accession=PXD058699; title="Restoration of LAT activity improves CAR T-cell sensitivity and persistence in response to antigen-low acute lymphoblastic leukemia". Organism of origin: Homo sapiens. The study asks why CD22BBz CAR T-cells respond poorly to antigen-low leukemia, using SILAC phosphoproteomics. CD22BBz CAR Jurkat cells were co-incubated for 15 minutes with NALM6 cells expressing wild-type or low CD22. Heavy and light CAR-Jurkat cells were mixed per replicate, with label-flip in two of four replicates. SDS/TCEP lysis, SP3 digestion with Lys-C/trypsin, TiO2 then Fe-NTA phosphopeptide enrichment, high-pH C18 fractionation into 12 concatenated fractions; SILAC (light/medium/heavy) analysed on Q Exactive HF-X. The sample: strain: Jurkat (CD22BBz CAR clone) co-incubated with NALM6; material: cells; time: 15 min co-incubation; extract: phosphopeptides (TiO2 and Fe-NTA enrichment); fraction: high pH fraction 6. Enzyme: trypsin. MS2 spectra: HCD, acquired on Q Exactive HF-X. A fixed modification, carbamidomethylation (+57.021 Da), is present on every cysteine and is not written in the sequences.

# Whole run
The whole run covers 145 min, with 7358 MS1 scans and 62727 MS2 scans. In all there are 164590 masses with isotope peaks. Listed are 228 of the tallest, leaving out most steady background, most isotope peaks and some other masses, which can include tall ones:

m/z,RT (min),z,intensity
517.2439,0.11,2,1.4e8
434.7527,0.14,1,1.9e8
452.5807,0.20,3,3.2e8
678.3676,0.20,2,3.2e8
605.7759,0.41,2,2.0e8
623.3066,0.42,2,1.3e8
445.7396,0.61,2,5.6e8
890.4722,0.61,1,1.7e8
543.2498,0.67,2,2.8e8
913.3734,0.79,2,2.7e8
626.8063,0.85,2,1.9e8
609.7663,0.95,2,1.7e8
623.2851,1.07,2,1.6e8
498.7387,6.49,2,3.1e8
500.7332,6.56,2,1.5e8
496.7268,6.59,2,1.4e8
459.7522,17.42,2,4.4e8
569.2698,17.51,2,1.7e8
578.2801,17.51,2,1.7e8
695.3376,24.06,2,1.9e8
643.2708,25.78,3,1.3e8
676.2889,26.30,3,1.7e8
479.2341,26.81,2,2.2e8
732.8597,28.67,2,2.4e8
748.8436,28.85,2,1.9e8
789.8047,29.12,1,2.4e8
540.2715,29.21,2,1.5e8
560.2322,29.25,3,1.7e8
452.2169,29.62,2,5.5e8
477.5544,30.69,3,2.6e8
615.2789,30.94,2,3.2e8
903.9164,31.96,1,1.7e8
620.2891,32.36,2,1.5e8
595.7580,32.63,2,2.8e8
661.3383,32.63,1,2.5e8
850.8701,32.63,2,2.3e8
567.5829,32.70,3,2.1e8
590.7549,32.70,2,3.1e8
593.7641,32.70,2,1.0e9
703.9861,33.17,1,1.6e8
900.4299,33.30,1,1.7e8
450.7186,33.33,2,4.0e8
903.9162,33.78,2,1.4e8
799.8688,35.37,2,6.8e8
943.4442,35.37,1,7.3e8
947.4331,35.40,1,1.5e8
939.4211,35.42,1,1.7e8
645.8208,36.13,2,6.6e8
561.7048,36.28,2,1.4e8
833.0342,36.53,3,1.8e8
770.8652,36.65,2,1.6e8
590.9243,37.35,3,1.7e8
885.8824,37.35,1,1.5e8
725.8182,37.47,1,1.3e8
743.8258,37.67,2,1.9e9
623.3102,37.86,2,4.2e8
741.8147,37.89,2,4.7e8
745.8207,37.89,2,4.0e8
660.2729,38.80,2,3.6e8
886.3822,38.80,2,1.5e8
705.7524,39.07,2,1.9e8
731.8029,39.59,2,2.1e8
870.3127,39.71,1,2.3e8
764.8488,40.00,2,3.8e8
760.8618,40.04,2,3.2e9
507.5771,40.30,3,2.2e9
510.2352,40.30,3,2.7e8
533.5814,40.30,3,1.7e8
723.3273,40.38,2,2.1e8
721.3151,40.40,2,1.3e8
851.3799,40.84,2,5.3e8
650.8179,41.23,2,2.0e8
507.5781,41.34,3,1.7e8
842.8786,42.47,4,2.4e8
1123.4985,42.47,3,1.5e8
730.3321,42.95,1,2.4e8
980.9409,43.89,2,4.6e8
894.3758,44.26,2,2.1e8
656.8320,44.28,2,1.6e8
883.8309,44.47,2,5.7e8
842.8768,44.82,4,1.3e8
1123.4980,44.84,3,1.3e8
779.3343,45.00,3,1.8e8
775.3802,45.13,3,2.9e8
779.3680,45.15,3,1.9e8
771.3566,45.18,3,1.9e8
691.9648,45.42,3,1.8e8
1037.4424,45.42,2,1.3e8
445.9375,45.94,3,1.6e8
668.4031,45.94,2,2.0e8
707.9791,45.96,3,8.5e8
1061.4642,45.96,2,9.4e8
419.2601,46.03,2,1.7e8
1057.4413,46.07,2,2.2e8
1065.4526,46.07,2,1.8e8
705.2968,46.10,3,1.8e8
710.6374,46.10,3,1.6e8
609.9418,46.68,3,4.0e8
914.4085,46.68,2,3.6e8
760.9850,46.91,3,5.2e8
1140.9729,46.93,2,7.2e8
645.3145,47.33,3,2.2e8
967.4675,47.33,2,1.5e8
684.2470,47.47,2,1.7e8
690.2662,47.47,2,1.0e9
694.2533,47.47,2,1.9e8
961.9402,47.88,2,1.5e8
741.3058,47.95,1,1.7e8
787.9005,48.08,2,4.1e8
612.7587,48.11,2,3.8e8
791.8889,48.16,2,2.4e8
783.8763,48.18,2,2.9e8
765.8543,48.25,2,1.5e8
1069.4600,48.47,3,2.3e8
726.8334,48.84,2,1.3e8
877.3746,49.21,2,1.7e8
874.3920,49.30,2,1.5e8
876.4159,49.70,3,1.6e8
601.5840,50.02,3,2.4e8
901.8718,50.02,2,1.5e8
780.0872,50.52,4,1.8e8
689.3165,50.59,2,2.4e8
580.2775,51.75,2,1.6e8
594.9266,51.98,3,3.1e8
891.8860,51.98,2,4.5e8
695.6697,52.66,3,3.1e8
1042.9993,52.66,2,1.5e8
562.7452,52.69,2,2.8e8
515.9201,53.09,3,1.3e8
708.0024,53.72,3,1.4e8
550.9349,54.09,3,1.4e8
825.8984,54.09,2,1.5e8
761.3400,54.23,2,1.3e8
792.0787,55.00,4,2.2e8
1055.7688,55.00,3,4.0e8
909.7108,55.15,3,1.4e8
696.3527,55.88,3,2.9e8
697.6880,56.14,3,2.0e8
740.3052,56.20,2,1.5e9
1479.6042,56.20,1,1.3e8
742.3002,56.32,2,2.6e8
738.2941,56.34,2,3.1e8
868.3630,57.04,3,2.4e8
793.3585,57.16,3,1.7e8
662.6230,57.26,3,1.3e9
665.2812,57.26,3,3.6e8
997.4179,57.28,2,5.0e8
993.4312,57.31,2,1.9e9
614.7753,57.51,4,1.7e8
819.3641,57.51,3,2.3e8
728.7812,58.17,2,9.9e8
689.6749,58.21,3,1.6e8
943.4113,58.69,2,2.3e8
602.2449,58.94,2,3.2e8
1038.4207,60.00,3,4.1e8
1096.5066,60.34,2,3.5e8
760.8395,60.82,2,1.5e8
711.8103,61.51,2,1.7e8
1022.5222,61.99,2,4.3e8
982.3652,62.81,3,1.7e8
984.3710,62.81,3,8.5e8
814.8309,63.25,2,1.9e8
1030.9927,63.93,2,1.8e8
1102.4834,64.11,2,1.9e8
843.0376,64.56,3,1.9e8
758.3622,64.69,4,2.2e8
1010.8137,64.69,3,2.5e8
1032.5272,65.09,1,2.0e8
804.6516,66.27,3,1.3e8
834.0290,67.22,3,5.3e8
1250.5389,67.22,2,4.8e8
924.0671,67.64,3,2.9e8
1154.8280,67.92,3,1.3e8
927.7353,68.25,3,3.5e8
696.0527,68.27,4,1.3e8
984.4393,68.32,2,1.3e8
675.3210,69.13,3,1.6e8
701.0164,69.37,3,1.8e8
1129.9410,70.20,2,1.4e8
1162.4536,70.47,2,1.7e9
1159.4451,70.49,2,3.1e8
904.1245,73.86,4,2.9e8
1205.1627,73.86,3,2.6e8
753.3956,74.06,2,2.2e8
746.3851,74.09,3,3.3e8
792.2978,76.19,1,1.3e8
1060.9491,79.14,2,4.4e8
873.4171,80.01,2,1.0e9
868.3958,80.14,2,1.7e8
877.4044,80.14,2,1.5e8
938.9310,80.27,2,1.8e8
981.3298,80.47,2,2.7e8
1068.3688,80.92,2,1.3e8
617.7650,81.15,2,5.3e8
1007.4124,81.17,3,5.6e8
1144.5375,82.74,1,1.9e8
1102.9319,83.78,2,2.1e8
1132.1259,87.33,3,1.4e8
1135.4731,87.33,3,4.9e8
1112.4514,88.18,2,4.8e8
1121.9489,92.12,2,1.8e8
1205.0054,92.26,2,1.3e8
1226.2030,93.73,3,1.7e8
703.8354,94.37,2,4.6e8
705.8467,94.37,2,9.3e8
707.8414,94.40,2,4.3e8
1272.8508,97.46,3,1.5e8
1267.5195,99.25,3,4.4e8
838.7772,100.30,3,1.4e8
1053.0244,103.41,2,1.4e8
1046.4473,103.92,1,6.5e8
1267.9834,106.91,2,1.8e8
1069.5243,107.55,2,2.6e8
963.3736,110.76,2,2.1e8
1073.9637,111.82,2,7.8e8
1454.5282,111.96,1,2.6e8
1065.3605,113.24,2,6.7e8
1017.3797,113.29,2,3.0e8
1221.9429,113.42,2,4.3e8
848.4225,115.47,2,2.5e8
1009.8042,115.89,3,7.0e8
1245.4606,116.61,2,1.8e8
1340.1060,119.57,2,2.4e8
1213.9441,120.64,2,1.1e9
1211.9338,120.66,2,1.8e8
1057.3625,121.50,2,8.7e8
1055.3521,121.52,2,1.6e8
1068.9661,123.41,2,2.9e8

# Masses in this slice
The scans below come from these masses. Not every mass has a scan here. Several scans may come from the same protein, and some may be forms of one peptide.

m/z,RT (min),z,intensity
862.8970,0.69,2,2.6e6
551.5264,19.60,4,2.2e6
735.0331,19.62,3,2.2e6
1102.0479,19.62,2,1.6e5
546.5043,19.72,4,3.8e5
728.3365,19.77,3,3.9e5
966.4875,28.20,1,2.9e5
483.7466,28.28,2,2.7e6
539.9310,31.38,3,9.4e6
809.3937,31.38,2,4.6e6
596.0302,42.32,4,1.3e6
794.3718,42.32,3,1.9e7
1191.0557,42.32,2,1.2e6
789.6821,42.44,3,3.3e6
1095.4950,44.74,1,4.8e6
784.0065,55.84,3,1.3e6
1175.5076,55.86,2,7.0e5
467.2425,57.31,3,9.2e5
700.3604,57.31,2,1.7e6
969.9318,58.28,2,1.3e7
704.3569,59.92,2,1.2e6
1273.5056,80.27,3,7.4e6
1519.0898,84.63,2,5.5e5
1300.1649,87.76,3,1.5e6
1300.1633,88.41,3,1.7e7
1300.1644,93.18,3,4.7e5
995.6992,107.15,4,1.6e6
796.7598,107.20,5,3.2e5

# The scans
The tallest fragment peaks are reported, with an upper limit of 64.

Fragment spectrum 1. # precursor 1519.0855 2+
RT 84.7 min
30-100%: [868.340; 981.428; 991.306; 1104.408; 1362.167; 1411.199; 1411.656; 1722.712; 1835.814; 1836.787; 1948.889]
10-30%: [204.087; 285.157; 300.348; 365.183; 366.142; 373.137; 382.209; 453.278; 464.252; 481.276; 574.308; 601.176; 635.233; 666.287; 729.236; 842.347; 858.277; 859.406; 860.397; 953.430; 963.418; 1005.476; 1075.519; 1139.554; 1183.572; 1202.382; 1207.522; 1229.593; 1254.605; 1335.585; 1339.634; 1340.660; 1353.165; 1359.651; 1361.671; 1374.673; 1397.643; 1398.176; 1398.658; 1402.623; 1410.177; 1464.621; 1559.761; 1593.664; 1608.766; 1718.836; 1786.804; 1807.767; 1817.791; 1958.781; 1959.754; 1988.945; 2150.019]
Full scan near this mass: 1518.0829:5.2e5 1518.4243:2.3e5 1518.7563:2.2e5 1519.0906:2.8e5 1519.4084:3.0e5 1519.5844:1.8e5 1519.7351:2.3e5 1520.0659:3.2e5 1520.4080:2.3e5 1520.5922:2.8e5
Explained peaks: 373.137: y3-H2O; 666.287: b7; 868.340: b9; 953.430: a10; 963.418: b10-H2O; 981.428: b10; 991.306: y9-H3PO4; 1104.408: y10-H3PO4; 1202.382: y10; 1207.522: b12; 1335.585: b13; 1464.621: b14; 1593.664: b15; 1722.712: b16; 1817.791: b17-H2O; 1835.814: b17; 1948.889: b18; 1958.781: y17-H3PO4
Suggested sequence: GSAPHSESDLPEQEEEILGS[Phospho]DDDEQED (confidence 0.90)
Source protein: SRSF protein kinase 1 (SRPK1, Q96SB4)

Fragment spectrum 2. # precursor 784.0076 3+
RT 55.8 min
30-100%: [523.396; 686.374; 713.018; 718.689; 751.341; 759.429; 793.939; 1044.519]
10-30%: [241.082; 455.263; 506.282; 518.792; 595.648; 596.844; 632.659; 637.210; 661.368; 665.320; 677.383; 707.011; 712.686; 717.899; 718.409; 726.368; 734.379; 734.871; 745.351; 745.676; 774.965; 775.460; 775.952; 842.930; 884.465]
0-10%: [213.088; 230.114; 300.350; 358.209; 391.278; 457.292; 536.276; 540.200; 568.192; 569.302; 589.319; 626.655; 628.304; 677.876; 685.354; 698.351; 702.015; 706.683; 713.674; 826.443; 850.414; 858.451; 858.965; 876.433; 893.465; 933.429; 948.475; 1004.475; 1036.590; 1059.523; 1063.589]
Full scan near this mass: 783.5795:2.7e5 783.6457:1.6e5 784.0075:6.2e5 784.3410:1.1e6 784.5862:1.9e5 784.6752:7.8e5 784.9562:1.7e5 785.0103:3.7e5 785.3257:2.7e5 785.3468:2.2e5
Explained peaks: 213.088: a2; 241.082: b2; 358.209: y3; 455.263: y4; 518.792: y9^2; 568.192: b5-H3PO4; 569.302: y5; 596.844: y10^2; 661.368: y11^2; 698.351: y6; 751.341: precursor-H3PO4^3; 759.429: y13^2; 793.939: y14-H3PO4^2; 826.443: y7; 842.930: y14^2; 858.451: y15-H3PO4^2; 1036.590: y9
Suggested sequence: [Gln->pyro-Glu]-QEES[Phospho]ES[Phospho]PVERPLKENPPNK (confidence 0.99)
Source protein: SRSF protein kinase 1 (SRPK1, Q96SB4)

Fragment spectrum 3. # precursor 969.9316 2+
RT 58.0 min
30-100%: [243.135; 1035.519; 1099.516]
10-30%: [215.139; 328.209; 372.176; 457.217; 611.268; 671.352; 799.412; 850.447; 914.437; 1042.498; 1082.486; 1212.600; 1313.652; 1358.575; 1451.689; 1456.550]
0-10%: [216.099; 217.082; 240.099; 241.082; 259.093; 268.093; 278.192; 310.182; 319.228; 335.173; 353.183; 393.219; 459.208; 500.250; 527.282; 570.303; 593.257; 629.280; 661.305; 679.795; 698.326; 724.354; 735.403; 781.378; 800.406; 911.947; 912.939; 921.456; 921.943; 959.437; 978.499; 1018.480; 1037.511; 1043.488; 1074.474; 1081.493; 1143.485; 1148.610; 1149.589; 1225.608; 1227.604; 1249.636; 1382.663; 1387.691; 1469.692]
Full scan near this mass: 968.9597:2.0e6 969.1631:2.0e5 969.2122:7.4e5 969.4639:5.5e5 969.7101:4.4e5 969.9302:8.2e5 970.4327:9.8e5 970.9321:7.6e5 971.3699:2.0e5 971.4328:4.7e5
Explained peaks: 215.139: a2; 217.082: internal ES; 241.082: internal EE-H2O; 243.135: b2; 259.093: internal EE; 310.182: y2; 372.176: b3; 393.219: y3-CH4SO; 457.217: y3; 459.208: b4; 570.303: y4; 629.280: b6-H3PO4; 671.352: y5; 799.412: y6; 914.437: y7; 978.499: y8-CH4SO; 1035.519: y9-CH4SO; 1042.498: y8; 1081.493: y9-H2O; 1082.486: y9-NH3; 1099.516: y9; 1148.610: y10-CH4SO; 1212.600: y10; 1313.652: y11; 1382.663: y12-H3PO4; 1469.692: y13-H3PO4
Suggested sequence: LEESS[Phospho]TIGQDQTLM[Oxidation]ER[Label:13C(6)] (confidence 0.95)
Source protein: SRSF protein kinase 1 (SRPK1, Q96SB4)

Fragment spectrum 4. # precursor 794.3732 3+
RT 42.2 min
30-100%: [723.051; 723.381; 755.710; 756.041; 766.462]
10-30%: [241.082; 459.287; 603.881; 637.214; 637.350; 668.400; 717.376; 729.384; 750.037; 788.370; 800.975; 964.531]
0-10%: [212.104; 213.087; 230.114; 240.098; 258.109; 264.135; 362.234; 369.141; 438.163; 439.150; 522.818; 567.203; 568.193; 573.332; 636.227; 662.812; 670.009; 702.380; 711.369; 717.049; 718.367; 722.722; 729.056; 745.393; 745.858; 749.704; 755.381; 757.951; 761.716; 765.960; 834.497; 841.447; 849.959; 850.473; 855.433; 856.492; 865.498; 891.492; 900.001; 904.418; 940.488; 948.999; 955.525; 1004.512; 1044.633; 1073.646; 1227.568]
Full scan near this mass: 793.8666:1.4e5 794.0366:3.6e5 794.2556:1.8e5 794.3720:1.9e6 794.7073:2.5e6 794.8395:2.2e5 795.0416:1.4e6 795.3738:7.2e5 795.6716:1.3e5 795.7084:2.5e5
Explained peaks: 230.114: a2; 240.098: b2-H2O; 241.082: b2-NH3; 258.109: b2; 362.234: y3; 369.141: b3-H2O; 459.287: y4; 522.818: y9^2; 573.332: y5; 603.881: y10^2; 668.400: y11^2; 702.380: y6; 757.951: y13-NH3^2; 761.716: precursor-H3PO4^3; 766.462: y13^2; 788.370: precursor-H2O^3; 800.975: y14-H3PO4^2; 834.497: y7; 841.447: y14-NH3^2; 849.959: y14^2; 865.498: y15-H3PO4^2; 948.999: y16-H3PO4^2; 1044.633: y9
Suggested sequence: QEES[Phospho]ES[Phospho]PVER[Label:13C(6)]PLK[Label:2H(4)]ENPPNK[Label:2H(4)] (confidence 0.99)
Source protein: SRSF protein kinase 1 (SRPK1, Q96SB4)

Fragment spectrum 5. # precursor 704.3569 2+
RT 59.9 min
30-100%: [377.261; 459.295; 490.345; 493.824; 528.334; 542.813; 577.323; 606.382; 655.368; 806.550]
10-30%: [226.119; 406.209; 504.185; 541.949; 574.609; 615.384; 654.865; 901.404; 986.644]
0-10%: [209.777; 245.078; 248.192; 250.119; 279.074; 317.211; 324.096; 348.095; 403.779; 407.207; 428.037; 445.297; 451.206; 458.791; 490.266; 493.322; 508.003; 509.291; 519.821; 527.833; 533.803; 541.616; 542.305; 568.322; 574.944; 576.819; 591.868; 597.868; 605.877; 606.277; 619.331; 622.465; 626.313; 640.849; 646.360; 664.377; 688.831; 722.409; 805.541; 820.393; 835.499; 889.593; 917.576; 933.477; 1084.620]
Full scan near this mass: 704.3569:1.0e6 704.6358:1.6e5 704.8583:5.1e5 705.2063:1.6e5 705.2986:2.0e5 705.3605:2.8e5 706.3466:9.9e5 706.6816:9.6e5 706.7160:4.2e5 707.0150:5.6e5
Explained peaks: 226.119: b3-H3PO4; 279.074: internal PT[Phospho]; 317.211: internal PSK[Label:2H(4)]; 324.096: b3; 377.261: y3; 403.779: y7^2; 445.297: y8-H3PO4^2; 490.345: y4; 493.824: y9-H3PO4^2; 504.185: b5-H3PO4; 533.803: y9-H2O^2; 542.813: y9^2; 577.323: y10-H3PO4^2; 622.465: y5; 626.313: y10^2; 655.368: precursor-H3PO4^2; 806.550: y7; 820.393: b8-H3PO4; 889.593: y8-H3PO4; 933.477: b9-H3PO4; 986.644: y9-H3PO4; 1084.620: y9
Suggested sequence: GVS[Phospho]PT[Phospho]PSK[Label:2H(4)]IPVR[Label:13C(6)] (confidence 0.99)
Source protein: Tastin (TROAP, Q12815)

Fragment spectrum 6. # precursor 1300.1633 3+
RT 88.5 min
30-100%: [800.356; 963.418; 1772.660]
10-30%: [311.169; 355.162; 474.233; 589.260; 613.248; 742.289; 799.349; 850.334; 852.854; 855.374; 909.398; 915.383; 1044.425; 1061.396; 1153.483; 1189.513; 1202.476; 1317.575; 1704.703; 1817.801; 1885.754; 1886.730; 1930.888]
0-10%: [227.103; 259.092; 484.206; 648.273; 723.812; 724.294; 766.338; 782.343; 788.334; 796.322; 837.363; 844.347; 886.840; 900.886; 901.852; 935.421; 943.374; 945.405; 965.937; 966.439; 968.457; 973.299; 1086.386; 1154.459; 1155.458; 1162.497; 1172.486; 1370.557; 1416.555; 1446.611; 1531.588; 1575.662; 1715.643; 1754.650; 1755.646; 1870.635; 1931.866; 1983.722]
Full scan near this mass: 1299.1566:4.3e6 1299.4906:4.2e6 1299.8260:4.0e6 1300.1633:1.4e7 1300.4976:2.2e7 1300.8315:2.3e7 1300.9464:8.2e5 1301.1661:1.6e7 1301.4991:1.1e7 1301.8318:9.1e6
Explained peaks: 227.103: internal PE; 259.092: internal EE; 311.169: y2; 355.162: internal PEQ; 474.233: y3; 484.206: internal PEQE; 589.260: y4; 613.248: internal PEQEE; 648.273: b7-H3PO4; 723.812: b14-H3PO4^2; 742.289: internal PEQEEE; 782.343: y6-H2O; 788.334: b15-H3PO4^2; 800.356: y6; 850.334: b9-H3PO4; 852.854: b16-H3PO4^2; 901.852: b16^2; 909.398: b17-H3PO4^2; 915.383: y7; 943.374: y16-H3PO4^2; 963.418: b10-H3PO4; 965.937: b18-H3PO4^2; 966.439: b18-H3PO4^2 iso1; 1044.425: y8; 1061.396: b10; 1155.458: y9-NH3; 1172.486: y9; 1189.513: b12-H3PO4; 1317.575: b13-H3PO4; 1370.557: y23-H3PO4^2; 1416.555: y11; 1446.611: b14-H3PO4; 1531.588: y12; 1575.662: b15-H3PO4; 1704.703: b16-H3PO4; 1715.643: y14-H3PO4; 1772.660: y15-H3PO4; 1817.801: b17-H3PO4; 1870.635: y15; 1885.754: y16-H3PO4; 1930.888: b18-H3PO4; 1983.722: y16
Suggested sequence: GSAPHS[Phospho]ESDLPEQEEEILGS[Phospho]DDDEQEDPNDYCK[Label:2H(4)] (confidence 0.40) / GSAPHSES[Phospho]DLPEQEEEILGS[Phospho]DDDEQEDPNDYCK[Label:2H(4)] (confidence 0.35) / GS[Phospho]APHSESDLPEQEEEILGS[Phospho]DDDEQEDPNDYCK[Label:2H(4)] (confidence 0.25)
The doubt is over which residue is modified.
Source protein: SRSF protein kinase 1 (SRPK1, Q96SB4)

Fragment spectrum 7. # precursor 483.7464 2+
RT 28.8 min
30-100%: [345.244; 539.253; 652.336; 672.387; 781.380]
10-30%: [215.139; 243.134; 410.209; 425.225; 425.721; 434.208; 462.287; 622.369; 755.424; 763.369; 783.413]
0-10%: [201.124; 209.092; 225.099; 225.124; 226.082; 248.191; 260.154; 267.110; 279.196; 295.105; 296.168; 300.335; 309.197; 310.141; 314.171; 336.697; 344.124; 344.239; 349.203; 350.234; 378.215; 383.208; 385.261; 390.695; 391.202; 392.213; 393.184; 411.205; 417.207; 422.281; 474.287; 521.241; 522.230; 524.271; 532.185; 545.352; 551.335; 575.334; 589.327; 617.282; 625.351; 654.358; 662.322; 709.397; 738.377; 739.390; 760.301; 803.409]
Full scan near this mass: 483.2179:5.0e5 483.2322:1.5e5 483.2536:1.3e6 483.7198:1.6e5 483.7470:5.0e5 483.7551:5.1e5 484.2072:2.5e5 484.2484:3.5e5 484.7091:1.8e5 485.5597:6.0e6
Explained peaks: 248.191: y2; 267.110: a2; 295.105: b2; 336.697: y6^2; 345.244: y3; 378.215: y7-H3PO4^2; 474.287: y4; 524.271: b5-H3PO4; 575.334: y5; 672.387: y6; 755.424: y7-H3PO4
Suggested sequence: IT[Phospho]PTEPPK[Label:2H(4)] (confidence 0.99)
Source protein: Intersectin-1 (ITSN1, Q15811)

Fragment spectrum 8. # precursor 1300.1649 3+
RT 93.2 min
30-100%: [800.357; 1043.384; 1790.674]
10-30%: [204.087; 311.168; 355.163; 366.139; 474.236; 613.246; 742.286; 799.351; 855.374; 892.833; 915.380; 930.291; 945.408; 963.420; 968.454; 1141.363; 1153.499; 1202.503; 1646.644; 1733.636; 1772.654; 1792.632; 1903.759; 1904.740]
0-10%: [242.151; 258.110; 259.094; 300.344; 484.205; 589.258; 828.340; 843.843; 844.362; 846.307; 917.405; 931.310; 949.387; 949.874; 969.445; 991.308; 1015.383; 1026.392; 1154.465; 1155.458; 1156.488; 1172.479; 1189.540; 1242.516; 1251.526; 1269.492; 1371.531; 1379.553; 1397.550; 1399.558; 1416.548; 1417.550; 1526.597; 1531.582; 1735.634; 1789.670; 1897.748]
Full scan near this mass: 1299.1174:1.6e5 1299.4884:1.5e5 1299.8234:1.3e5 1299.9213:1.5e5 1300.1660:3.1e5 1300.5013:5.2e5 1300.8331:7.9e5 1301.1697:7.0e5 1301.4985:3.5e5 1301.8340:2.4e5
Explained peaks: 258.110: internal EQ; 259.094: internal EE; 311.168: y2; 355.163: internal PEQ; 474.236: y3; 484.205: internal PEQE; 589.258: y4; 613.246: internal PEQEE; 742.286: internal PEQEEE; 800.357: y6; 892.833: b16-H3PO4^2; 915.380: y7; 930.291: b9-H3PO4; 949.387: b17-H3PO4^2; 1043.384: b10-H3PO4; 1141.363: b10; 1154.465: y9-H2O; 1155.458: y9-NH3; 1172.479: y9; 1202.503: y20^2; 1269.492: b12-H3PO4; 1379.553: y23^2; 1397.550: b13-H3PO4; 1416.548: y11; 1417.550: y11 iso1; 1526.597: b14-H3PO4; 1531.582: y12; 1733.636: y14; 1772.654: y15-H2O; 1790.674: y15; 1897.748: b17-H3PO4; 1903.759: y16
Suggested sequence: GSAPHS[Phospho]ES[Phospho]DLPEQEEEILGSDDDEQEDPNDYCK[Label:2H(4)] (confidence 0.40) / GS[Phospho]APHSES[Phospho]DLPEQEEEILGSDDDEQEDPNDYCK[Label:2H(4)] (confidence 0.30) / GS[Phospho]APHS[Phospho]ESDLPEQEEEILGSDDDEQEDPNDYCK[Label:2H(4)] (confidence 0.25)
The doubt is over which residue is modified.
Source protein: SRSF protein kinase 1 (SRPK1, Q96SB4)

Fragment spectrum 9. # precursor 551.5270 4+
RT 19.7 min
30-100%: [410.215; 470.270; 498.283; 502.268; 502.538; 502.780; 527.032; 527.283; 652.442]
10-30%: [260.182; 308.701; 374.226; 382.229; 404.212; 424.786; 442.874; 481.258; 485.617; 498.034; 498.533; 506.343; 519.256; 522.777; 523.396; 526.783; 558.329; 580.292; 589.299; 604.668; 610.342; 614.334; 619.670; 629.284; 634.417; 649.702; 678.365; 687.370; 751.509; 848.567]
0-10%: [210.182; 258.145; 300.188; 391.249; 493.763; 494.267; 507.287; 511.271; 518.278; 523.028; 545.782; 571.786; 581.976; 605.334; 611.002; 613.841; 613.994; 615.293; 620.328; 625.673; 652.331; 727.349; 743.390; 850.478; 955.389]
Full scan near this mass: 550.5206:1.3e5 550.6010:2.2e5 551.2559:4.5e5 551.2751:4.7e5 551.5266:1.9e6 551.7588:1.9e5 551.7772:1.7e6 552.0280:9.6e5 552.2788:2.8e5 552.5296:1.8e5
Explained peaks: 260.182: b2; 308.701: b5-H2O^2; 374.226: b3; 382.229: b6^2; 424.786: y7^2; 481.258: b8-H3PO4^2; 506.343: b4; 523.396: y4; 527.032: precursor-H3PO4^4; 527.283: precursor-H3PO4^4 iso1; 545.782: b9-H3PO4^2; 629.284: b10-H3PO4^2; 652.442: y5; 727.349: b12-H3PO4^2; 751.509: y6; 848.567: y7
Suggested sequence: R[Label:13C(6)]PNK[Label:2H(4)]QEES[Phospho]ES[Phospho]PVER[Label:13C(6)]PLK[Label:2H(4)] (confidence 0.99)
Source protein: SRSF protein kinase 1 (SRPK1, Q96SB4)

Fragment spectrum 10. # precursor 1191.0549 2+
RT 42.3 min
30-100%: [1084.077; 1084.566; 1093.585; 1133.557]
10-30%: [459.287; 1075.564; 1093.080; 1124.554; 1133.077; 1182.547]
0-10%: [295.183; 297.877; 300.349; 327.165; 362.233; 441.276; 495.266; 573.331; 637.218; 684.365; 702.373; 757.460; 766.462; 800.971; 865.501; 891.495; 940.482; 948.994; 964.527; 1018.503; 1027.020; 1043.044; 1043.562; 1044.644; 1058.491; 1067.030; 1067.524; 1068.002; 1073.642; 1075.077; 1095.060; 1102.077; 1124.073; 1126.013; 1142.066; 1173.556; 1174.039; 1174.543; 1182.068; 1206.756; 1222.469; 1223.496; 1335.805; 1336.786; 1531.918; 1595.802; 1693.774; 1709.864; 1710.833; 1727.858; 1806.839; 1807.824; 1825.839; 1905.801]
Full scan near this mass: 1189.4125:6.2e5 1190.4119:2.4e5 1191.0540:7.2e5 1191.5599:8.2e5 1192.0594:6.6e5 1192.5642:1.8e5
The same neutral mass as scan 4, at another charge and at about the same time. Recurring here: that scan's y3, y4, y5, y6 and y13^2.
Explained peaks: 362.233: y3; 441.276: y4-H2O; 459.287: y4; 573.331: y5; 684.365: y6-H2O; 702.373: y6; 757.460: y13-H2O^2; 766.462: y13^2; 800.971: y14-H3PO4^2; 865.501: y15-H3PO4^2; 948.994: y16-H3PO4^2; 1142.066: precursor-H3PO4^2; 1182.547: precursor-NH3^2; 1206.756: y10; 1335.805: y11; 1531.918: y13; 1905.801: b15-NH3
Suggested sequence: QEES[Phospho]ES[Phospho]PVER[Label:13C(6)]PLK[Label:2H(4)]ENPPNK[Label:2H(4)] (confidence 0.99)
Source protein: SRSF protein kinase 1 (SRPK1, Q96SB4)

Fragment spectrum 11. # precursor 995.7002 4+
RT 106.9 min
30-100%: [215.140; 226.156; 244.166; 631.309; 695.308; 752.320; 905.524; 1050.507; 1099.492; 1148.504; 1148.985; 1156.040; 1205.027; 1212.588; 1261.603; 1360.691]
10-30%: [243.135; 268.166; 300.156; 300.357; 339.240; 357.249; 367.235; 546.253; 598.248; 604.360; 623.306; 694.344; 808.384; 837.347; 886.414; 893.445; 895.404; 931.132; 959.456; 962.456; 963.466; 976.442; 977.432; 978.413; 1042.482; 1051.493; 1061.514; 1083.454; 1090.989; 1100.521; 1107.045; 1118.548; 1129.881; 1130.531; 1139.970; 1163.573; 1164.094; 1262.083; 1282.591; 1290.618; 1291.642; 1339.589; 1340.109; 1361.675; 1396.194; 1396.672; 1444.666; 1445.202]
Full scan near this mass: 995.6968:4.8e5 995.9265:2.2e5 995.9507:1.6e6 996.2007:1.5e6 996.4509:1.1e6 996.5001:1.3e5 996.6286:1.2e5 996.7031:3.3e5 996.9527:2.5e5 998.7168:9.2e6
Explained peaks: 215.140: a2; 226.156: y2-H2O; 243.135: b2; 244.166: y2; 268.166: internal PLG; 300.156: b3; 339.240: y3-H2O; 357.249: y3; 367.235: internal PLGV; 598.248: internal PEANAD; 623.306: b6; 694.344: b7; 808.384: b8; 905.524: y8; 976.442: b10-H2O; 977.432: b10-NH3; 1205.027: y20-H3PO4^2; 1261.603: b13; 1360.691: b14; 1444.666: y25-H3PO4^2
Suggested sequence: LEGPPEANADPLGVLINS[Phospho]DS[Phospho]ES[Phospho]DKEEKPQHSVIPK (confidence 0.70)
Source protein: FMR1-interacting protein NUFIP1 (NUFIP1, Q9UHK0), if the peptide is right

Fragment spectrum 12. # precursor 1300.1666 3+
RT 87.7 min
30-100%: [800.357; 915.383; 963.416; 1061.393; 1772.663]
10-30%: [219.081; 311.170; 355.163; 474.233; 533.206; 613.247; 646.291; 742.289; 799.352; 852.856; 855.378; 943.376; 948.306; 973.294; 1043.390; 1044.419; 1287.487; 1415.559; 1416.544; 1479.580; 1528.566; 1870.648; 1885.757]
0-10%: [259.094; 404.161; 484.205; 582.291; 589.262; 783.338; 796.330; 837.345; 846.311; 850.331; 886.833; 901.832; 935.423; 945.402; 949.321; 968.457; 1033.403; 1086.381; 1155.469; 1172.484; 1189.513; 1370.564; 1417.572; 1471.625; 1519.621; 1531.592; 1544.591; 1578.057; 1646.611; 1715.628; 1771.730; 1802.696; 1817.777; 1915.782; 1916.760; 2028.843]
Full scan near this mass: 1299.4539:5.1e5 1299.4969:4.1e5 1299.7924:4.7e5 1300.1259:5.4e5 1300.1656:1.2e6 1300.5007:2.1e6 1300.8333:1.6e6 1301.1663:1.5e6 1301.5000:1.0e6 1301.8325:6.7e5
Explained peaks: 259.094: internal EE; 311.170: y2; 355.163: internal PEQ; 474.233: y3; 484.205: internal PEQE; 589.262: y4; 613.247: internal PEQEE; 742.289: internal PEQEEE; 783.338: y6-NH3; 800.357: y6; 850.331: b9-H3PO4; 852.856: b16-H3PO4^2; 886.833: y15-H3PO4^2; 901.832: b16^2; 915.383: y7; 943.376: y16-H3PO4^2; 948.306: b9; 963.416: b10-H3PO4; 1033.403: a10; 1043.390: b10-H2O; 1044.419: y8; 1061.393: b10; 1155.469: y9-NH3; 1172.484: y9; 1189.513: b12-H3PO4; 1287.487: b12; 1370.564: y23-H3PO4^2; 1415.559: b13; 1416.544: y11; 1531.592: y12; 1544.591: b14; 1646.611: y13; 1715.628: y14-H3PO4; 1772.663: y15-H3PO4; 1802.696: b16; 1817.777: b17-H3PO4; 1870.648: y15; 1885.757: y16-H3PO4; 1915.782: b17; 2028.843: b18
Suggested sequence: GSAPHS[Phospho]ESDLPEQEEEILGS[Phospho]DDDEQEDPNDYCK[Label:2H(4)] (confidence 0.50) / GS[Phospho]APHSESDLPEQEEEILGS[Phospho]DDDEQEDPNDYCK[Label:2H(4)] (confidence 0.25) / GSAPHSES[Phospho]DLPEQEEEILGS[Phospho]DDDEQEDPNDYCK[Label:2H(4)] (confidence 0.20)
The doubt is over which residue is modified.
Source protein: SRSF protein kinase 1 (SRPK1, Q96SB4)

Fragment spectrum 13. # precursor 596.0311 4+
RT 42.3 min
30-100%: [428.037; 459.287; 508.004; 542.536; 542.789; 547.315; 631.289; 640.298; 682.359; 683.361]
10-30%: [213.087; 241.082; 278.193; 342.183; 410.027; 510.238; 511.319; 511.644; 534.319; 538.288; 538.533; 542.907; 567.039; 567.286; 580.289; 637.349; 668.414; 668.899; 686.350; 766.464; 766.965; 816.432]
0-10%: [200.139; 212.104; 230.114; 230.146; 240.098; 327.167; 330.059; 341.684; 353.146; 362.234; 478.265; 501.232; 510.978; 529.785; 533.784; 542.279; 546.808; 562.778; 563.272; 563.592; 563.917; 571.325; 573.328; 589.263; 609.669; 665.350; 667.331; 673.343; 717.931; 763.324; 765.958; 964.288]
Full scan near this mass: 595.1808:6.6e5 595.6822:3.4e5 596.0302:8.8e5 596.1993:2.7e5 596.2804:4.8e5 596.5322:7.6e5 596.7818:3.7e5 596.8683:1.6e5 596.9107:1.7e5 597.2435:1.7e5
The same neutral mass as scan 10, at another charge and at about the same time. Shared peaks include scan 10's y3, y4, y5 and y13^2.
Explained peaks: 230.114: a2; 230.146: y4^2; 240.098: b2-H2O; 241.082: b2-NH3; 362.234: y3; 459.287: y4; 511.319: y13^3; 573.328: y5; 717.931: y12^2; 766.464: y13^2; 766.965: y13^2 iso1
Suggested sequence: QEES[Phospho]ES[Phospho]PVER[Label:13C(6)]PLK[Label:2H(4)]ENPPNK[Label:2H(4)] (confidence 0.50)
Source protein: SRSF protein kinase 1 (SRPK1, Q96SB4), if the peptide is right

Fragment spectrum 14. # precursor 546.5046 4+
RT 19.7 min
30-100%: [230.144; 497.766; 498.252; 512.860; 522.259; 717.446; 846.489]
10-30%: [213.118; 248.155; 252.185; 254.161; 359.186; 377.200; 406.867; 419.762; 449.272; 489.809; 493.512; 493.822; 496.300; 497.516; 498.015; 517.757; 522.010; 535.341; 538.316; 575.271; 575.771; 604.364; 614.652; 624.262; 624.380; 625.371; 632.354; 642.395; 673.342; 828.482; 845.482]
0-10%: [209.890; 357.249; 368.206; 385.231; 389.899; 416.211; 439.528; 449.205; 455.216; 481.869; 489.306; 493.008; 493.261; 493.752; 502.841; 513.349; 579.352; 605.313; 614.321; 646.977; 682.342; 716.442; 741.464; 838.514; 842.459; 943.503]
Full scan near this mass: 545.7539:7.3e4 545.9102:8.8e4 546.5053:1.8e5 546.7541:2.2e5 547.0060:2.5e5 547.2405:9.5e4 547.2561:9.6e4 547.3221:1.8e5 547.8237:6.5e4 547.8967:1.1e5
Explained peaks: 254.161: b2; 357.249: y3; 368.206: b3; 377.200: b6^2; 419.762: y7^2; 496.300: b4; 513.349: y4; 522.010: precursor-H3PO4^4; 522.259: precursor-H3PO4^4 iso1; 624.262: b10-H3PO4^2; 624.380: y5-H2O; 625.371: y5-NH3; 642.395: y5; 741.464: y6; 838.514: y7
Suggested sequence: RPNKQEES[Phospho]ES[Phospho]PVERPLK (confidence 0.99)
Source protein: SRSF protein kinase 1 (SRPK1, Q96SB4)

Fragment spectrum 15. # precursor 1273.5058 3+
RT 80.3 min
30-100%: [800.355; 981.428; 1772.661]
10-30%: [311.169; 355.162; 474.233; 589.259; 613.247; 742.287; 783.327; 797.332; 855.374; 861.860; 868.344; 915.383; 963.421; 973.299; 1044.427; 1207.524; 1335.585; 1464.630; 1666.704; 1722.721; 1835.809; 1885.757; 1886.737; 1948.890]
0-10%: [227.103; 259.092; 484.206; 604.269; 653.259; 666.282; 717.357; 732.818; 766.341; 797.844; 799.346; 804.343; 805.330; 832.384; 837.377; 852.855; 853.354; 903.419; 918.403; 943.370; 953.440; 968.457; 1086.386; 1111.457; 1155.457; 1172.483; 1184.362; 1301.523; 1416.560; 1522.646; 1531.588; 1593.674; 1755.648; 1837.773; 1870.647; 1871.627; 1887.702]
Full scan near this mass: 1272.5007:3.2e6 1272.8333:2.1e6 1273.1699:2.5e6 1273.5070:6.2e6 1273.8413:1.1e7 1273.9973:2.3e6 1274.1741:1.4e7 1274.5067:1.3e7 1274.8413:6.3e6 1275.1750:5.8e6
Against scan 1, this peptide measures about 781.34 Da heavier. Recurring here: scan 1's b10, b12, b13, b14, b15, b16, b17 and b18.
Explained peaks: 227.103: internal PE; 259.092: internal EE; 311.169: y2; 355.162: internal PEQ; 474.233: y3; 484.206: internal PEQE; 589.259: y4; 604.269: b12^2; 613.247: internal PEQEE; 653.259: internal PHSESD; 666.282: b7; 732.818: b14^2; 742.287: internal PEQEEE; 783.327: y6-NH3; 797.332: b15^2; 800.355: y6; 852.855: b16-H2O^2; 853.354: b16-NH3^2; 861.860: b16^2; 868.344: b9; 915.383: y7; 918.403: b17^2; 943.370: y16-H3PO4^2; 953.440: a10; 963.421: b10-H2O; 981.428: b10; 1044.427: y8; 1155.457: y9-NH3; 1172.483: y9; 1207.524: b12; 1301.523: y10; 1335.585: b13; 1416.560: y11; 1464.630: b14; 1531.588: y12; 1593.674: b15; 1722.721: b16; 1772.661: y15-H3PO4; 1835.809: b17; 1870.647: y15; 1885.757: y16-H3PO4; 1948.890: b18
Suggested sequence: GSAPHSESDLPEQEEEILGS[Phospho]DDDEQEDPNDYCK[Label:2H(4)] (confidence 0.99)
Source protein: SRSF protein kinase 1 (SRPK1, Q96SB4)

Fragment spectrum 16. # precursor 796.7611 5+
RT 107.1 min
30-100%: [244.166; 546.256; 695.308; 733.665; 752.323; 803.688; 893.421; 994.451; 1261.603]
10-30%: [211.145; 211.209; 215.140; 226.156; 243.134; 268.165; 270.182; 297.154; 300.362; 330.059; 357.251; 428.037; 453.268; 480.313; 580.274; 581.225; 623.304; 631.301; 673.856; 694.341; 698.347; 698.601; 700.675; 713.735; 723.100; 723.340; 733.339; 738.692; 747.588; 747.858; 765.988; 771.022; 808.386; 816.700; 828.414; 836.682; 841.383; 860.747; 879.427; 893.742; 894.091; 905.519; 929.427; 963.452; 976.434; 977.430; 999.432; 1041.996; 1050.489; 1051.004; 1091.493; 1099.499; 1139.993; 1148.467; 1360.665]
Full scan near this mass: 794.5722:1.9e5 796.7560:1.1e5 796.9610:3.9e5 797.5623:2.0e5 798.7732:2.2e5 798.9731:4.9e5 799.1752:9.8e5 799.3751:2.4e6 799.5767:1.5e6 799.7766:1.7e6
Explained peaks: 215.140: a2; 226.156: y2-H2O; 243.134: b2; 244.166: y2; 268.165: internal PLG; 270.182: internal LGV; 357.251: y3; 453.268: y8^2; 580.274: internal PPEANA; 623.304: b6; 694.341: b7; 808.386: b8; 879.427: b9; 905.519: y8; 976.434: b10-H2O; 977.430: b10-NH3; 994.451: b10; 999.432: y16^2; 1091.493: b11; 1148.467: y19-H3PO4^2; 1261.603: b13; 1360.665: b14
Suggested sequence: LEGPPEANADPLGVLINS[Phospho]DS[Phospho]ES[Phospho]DKEEKPQHSVIPK (confidence 0.80)
Source protein: FMR1-interacting protein NUFIP1 (NUFIP1, Q9UHK0), if the peptide is right

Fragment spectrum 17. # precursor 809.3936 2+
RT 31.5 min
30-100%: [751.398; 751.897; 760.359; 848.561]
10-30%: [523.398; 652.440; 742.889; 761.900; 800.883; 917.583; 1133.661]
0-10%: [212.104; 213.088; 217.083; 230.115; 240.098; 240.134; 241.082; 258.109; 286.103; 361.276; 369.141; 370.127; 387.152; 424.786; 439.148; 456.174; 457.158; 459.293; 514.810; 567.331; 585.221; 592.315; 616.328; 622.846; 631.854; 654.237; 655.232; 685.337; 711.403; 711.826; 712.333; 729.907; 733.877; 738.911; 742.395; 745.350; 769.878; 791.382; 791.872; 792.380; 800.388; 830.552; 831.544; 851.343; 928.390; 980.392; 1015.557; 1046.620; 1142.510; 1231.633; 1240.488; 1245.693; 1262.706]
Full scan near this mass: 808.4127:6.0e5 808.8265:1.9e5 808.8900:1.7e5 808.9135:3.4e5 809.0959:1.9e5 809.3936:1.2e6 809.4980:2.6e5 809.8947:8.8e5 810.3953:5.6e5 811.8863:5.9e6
Relative to scan 9, the neutral mass is about 585.31 Da lighter. Shared peaks include that scan's y4, y5, y7 and y7^2.
Explained peaks: 217.083: internal ES; 230.115: a2; 240.098: b2-H2O; 241.082: b2-NH3; 258.109: b2; 361.276: y3; 369.141: b3-H2O; 370.127: b3-NH3; 387.152: b3; 424.786: y7^2; 456.174: b4-H2O; 457.158: b4-NH3; 459.293: y8-H3PO4^2; 523.398: y4; 567.331: y10-H3PO4^2; 585.221: b5-H2O; 631.854: y11-H3PO4^2; 652.440: y5; 685.337: b12-H3PO4^2; 800.388: precursor-H2O^2; 800.883: precursor-NH3^2; 830.552: y7-H2O; 848.561: y7; 917.583: y8-H3PO4; 1015.557: y8; 1046.620: y9-H3PO4; 1133.661: y10-H3PO4; 1231.633: y10; 1240.488: b10-NH3; 1262.706: y11-H3PO4
Suggested sequence: QEESES[Phospho]PVER[Label:13C(6)]PLK[Label:2H(4)] (confidence 0.99)
Source protein: SRSF protein kinase 1 (SRPK1, Q96SB4)

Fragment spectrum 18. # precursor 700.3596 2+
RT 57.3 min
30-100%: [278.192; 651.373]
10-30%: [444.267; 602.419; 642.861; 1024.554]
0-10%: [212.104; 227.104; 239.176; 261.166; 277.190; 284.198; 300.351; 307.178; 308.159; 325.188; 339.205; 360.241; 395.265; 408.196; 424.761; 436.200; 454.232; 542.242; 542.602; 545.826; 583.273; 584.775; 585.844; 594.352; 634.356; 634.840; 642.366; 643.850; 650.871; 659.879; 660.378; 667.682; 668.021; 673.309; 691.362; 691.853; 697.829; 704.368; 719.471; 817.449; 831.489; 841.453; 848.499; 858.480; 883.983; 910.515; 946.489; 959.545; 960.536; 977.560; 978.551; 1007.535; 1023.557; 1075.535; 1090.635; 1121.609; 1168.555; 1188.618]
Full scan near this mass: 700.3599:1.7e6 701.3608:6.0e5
Explained peaks: 212.104: b2; 261.166: y2-NH3; 278.192: y2; 307.178: b3-H2O; 308.159: b3-NH3; 325.188: b3; 360.241: y6-H3PO4^2; 424.761: y7-H3PO4^2; 444.267: y4-H3PO4; 454.232: b4; 542.242: y4; 545.826: y9-H3PO4^2; 583.273: b5; 594.352: y10-H3PO4^2; 651.373: precursor-H3PO4^2; 691.362: precursor-H2O^2; 691.853: precursor-NH3^2; 704.368: y5; 719.471: y6-H3PO4; 817.449: y6; 841.453: b7-NH3; 858.480: b7; 946.489: y7; 977.560: y8-H3PO4; 1024.554: b9-H3PO4; 1075.535: y8; 1090.635: y9-H3PO4; 1121.609: b10-H3PO4; 1188.618: y9
Suggested sequence: NPLEELR[Label:13C(6)]PS[Phospho]PR[Label:13C(6)] (confidence 0.99)
Source protein: Tastin (TROAP, Q12815)

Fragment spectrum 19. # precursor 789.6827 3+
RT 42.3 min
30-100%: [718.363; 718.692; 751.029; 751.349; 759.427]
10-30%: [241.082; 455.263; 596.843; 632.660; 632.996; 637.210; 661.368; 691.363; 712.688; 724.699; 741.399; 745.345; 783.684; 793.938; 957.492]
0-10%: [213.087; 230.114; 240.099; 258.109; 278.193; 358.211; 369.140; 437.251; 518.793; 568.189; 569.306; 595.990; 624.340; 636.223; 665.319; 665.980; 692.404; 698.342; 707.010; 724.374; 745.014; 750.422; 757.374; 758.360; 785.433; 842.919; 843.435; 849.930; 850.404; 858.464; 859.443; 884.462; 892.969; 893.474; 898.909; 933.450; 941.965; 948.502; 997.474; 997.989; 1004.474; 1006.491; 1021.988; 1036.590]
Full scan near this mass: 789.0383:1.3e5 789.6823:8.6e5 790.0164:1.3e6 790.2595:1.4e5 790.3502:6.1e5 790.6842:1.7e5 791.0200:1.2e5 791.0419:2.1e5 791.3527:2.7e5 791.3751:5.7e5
Compared with scan 2, this peptide measures about 17.03 Da heavier. The peaks in common include that scan's y5, y6, y9, y9^2, y10^2, y11^2, y13^2 and y14^2. Shifted by that mass: that scan's b2 to 258.109.
Explained peaks: 230.114: a2; 240.099: b2-H2O; 241.082: b2-NH3; 258.109: b2; 358.211: y3; 369.140: b3-H2O; 437.251: y4-H2O; 455.263: y4; 518.793: y9^2; 569.306: y5; 596.843: y10^2; 661.368: y11^2; 698.342: y6; 750.422: y13-H2O^2; 759.427: y13^2; 783.684: precursor-H2O^3; 793.938: y14-H3PO4^2; 842.919: y14^2; 858.464: y15-H3PO4^2; 941.965: y16-H3PO4^2; 1006.491: y17-H3PO4^2; 1036.590: y9
Suggested sequence: QEES[Phospho]ES[Phospho]PVERPLKENPPNK (confidence 0.99)
Source protein: SRSF protein kinase 1 (SRPK1, Q96SB4)

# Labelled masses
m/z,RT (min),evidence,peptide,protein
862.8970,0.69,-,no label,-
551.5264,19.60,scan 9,R[Label:13C(6)]PNK[Label:2H(4)]QEES[Phospho]ES[Phospho]PVER[Label:13C(6)]PLK[Label:2H(4)],SRPK1
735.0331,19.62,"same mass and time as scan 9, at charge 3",R[Label:13C(6)]PNK[Label:2H(4)]QEES[Phospho]ES[Phospho]PVER[Label:13C(6)]PLK[Label:2H(4)],SRPK1
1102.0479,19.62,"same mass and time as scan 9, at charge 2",R[Label:13C(6)]PNK[Label:2H(4)]QEES[Phospho]ES[Phospho]PVER[Label:13C(6)]PLK[Label:2H(4)],SRPK1
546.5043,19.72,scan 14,RPNKQEES[Phospho]ES[Phospho]PVERPLK,SRPK1
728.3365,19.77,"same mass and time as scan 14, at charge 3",RPNKQEES[Phospho]ES[Phospho]PVERPLK,SRPK1
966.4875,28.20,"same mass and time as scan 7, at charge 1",IT[Phospho]PTEPPK[Label:2H(4)],ITSN1
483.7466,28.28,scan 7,IT[Phospho]PTEPPK[Label:2H(4)],ITSN1
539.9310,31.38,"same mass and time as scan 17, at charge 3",QEESES[Phospho]PVER[Label:13C(6)]PLK[Label:2H(4)],SRPK1
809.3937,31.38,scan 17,QEESES[Phospho]PVER[Label:13C(6)]PLK[Label:2H(4)],SRPK1
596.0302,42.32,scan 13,QEES[Phospho]ES[Phospho]PVER[Label:13C(6)]PLK[Label:2H(4)]ENPPNK[Label:2H(4)] (uncertain),"SRPK1, if the peptide is right"
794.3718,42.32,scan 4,QEES[Phospho]ES[Phospho]PVER[Label:13C(6)]PLK[Label:2H(4)]ENPPNK[Label:2H(4)],SRPK1
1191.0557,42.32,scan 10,QEES[Phospho]ES[Phospho]PVER[Label:13C(6)]PLK[Label:2H(4)]ENPPNK[Label:2H(4)],SRPK1
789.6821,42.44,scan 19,QEES[Phospho]ES[Phospho]PVERPLKENPPNK,SRPK1
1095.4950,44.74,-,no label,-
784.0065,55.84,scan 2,[Gln->pyro-Glu]-QEES[Phospho]ES[Phospho]PVERPLKENPPNK,SRPK1
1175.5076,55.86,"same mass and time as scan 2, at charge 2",[Gln->pyro-Glu]-QEES[Phospho]ES[Phospho]PVERPLKENPPNK,SRPK1
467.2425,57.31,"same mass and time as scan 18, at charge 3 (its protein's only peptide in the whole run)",NPLEELR[Label:13C(6)]PS[Phospho]PR[Label:13C(6)],TROAP (rests on one peptide)
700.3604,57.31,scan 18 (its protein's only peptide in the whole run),NPLEELR[Label:13C(6)]PS[Phospho]PR[Label:13C(6)],TROAP (rests on one peptide)
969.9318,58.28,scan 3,LEESS[Phospho]TIGQDQTLM[Oxidation]ER[Label:13C(6)],SRPK1
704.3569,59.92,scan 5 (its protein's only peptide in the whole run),GVS[Phospho]PT[Phospho]PSK[Label:2H(4)]IPVR[Label:13C(6)],TROAP (rests on one peptide)
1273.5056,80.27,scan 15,GSAPHSESDLPEQEEEILGS[Phospho]DDDEQEDPNDYCK[Label:2H(4)],SRPK1
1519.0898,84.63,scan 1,GSAPHSESDLPEQEEEILGS[Phospho]DDDEQED,SRPK1
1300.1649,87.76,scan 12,GSAPHS[Phospho]ESDLPEQEEEILGS[Phospho]DDDEQEDPNDYCK[Label:2H(4)] (site uncertain),SRPK1
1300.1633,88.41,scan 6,GSAPHS[Phospho]ESDLPEQEEEILGS[Phospho]DDDEQEDPNDYCK[Label:2H(4)] (site uncertain),SRPK1
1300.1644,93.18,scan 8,GSAPHS[Phospho]ES[Phospho]DLPEQEEEILGSDDDEQEDPNDYCK[Label:2H(4)] (site uncertain),SRPK1
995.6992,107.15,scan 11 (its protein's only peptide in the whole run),LEGPPEANADPLGVLINS[Phospho]DS[Phospho]ES[Phospho]DKEEKPQHSVIPK (uncertain),"NUFIP1, if the peptide is right (rests on one peptide)"
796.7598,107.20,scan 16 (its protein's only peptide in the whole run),LEGPPEANADPLGVLINS[Phospho]DS[Phospho]ES[Phospho]DKEEKPQHSVIPK (uncertain),"NUFIP1, if the peptide is right (rests on one peptide)"

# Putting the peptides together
- Scans 1, 2, 3, 4, 6, 8, 9, 10, 12, 14, 15, 17 and 19: 6 peptides of SRSF protein kinase 1 (SRPK1, Q96SB4). These scans cover residues 32-64, 302-324 and 330-345 of its 655 residues. Scan 13 may belong here too.
- Scans 5 and 18: 2 peptides of Tastin (TROAP, Q12815). These scans cover residues 14-25 and 90-100 of its 778 residues.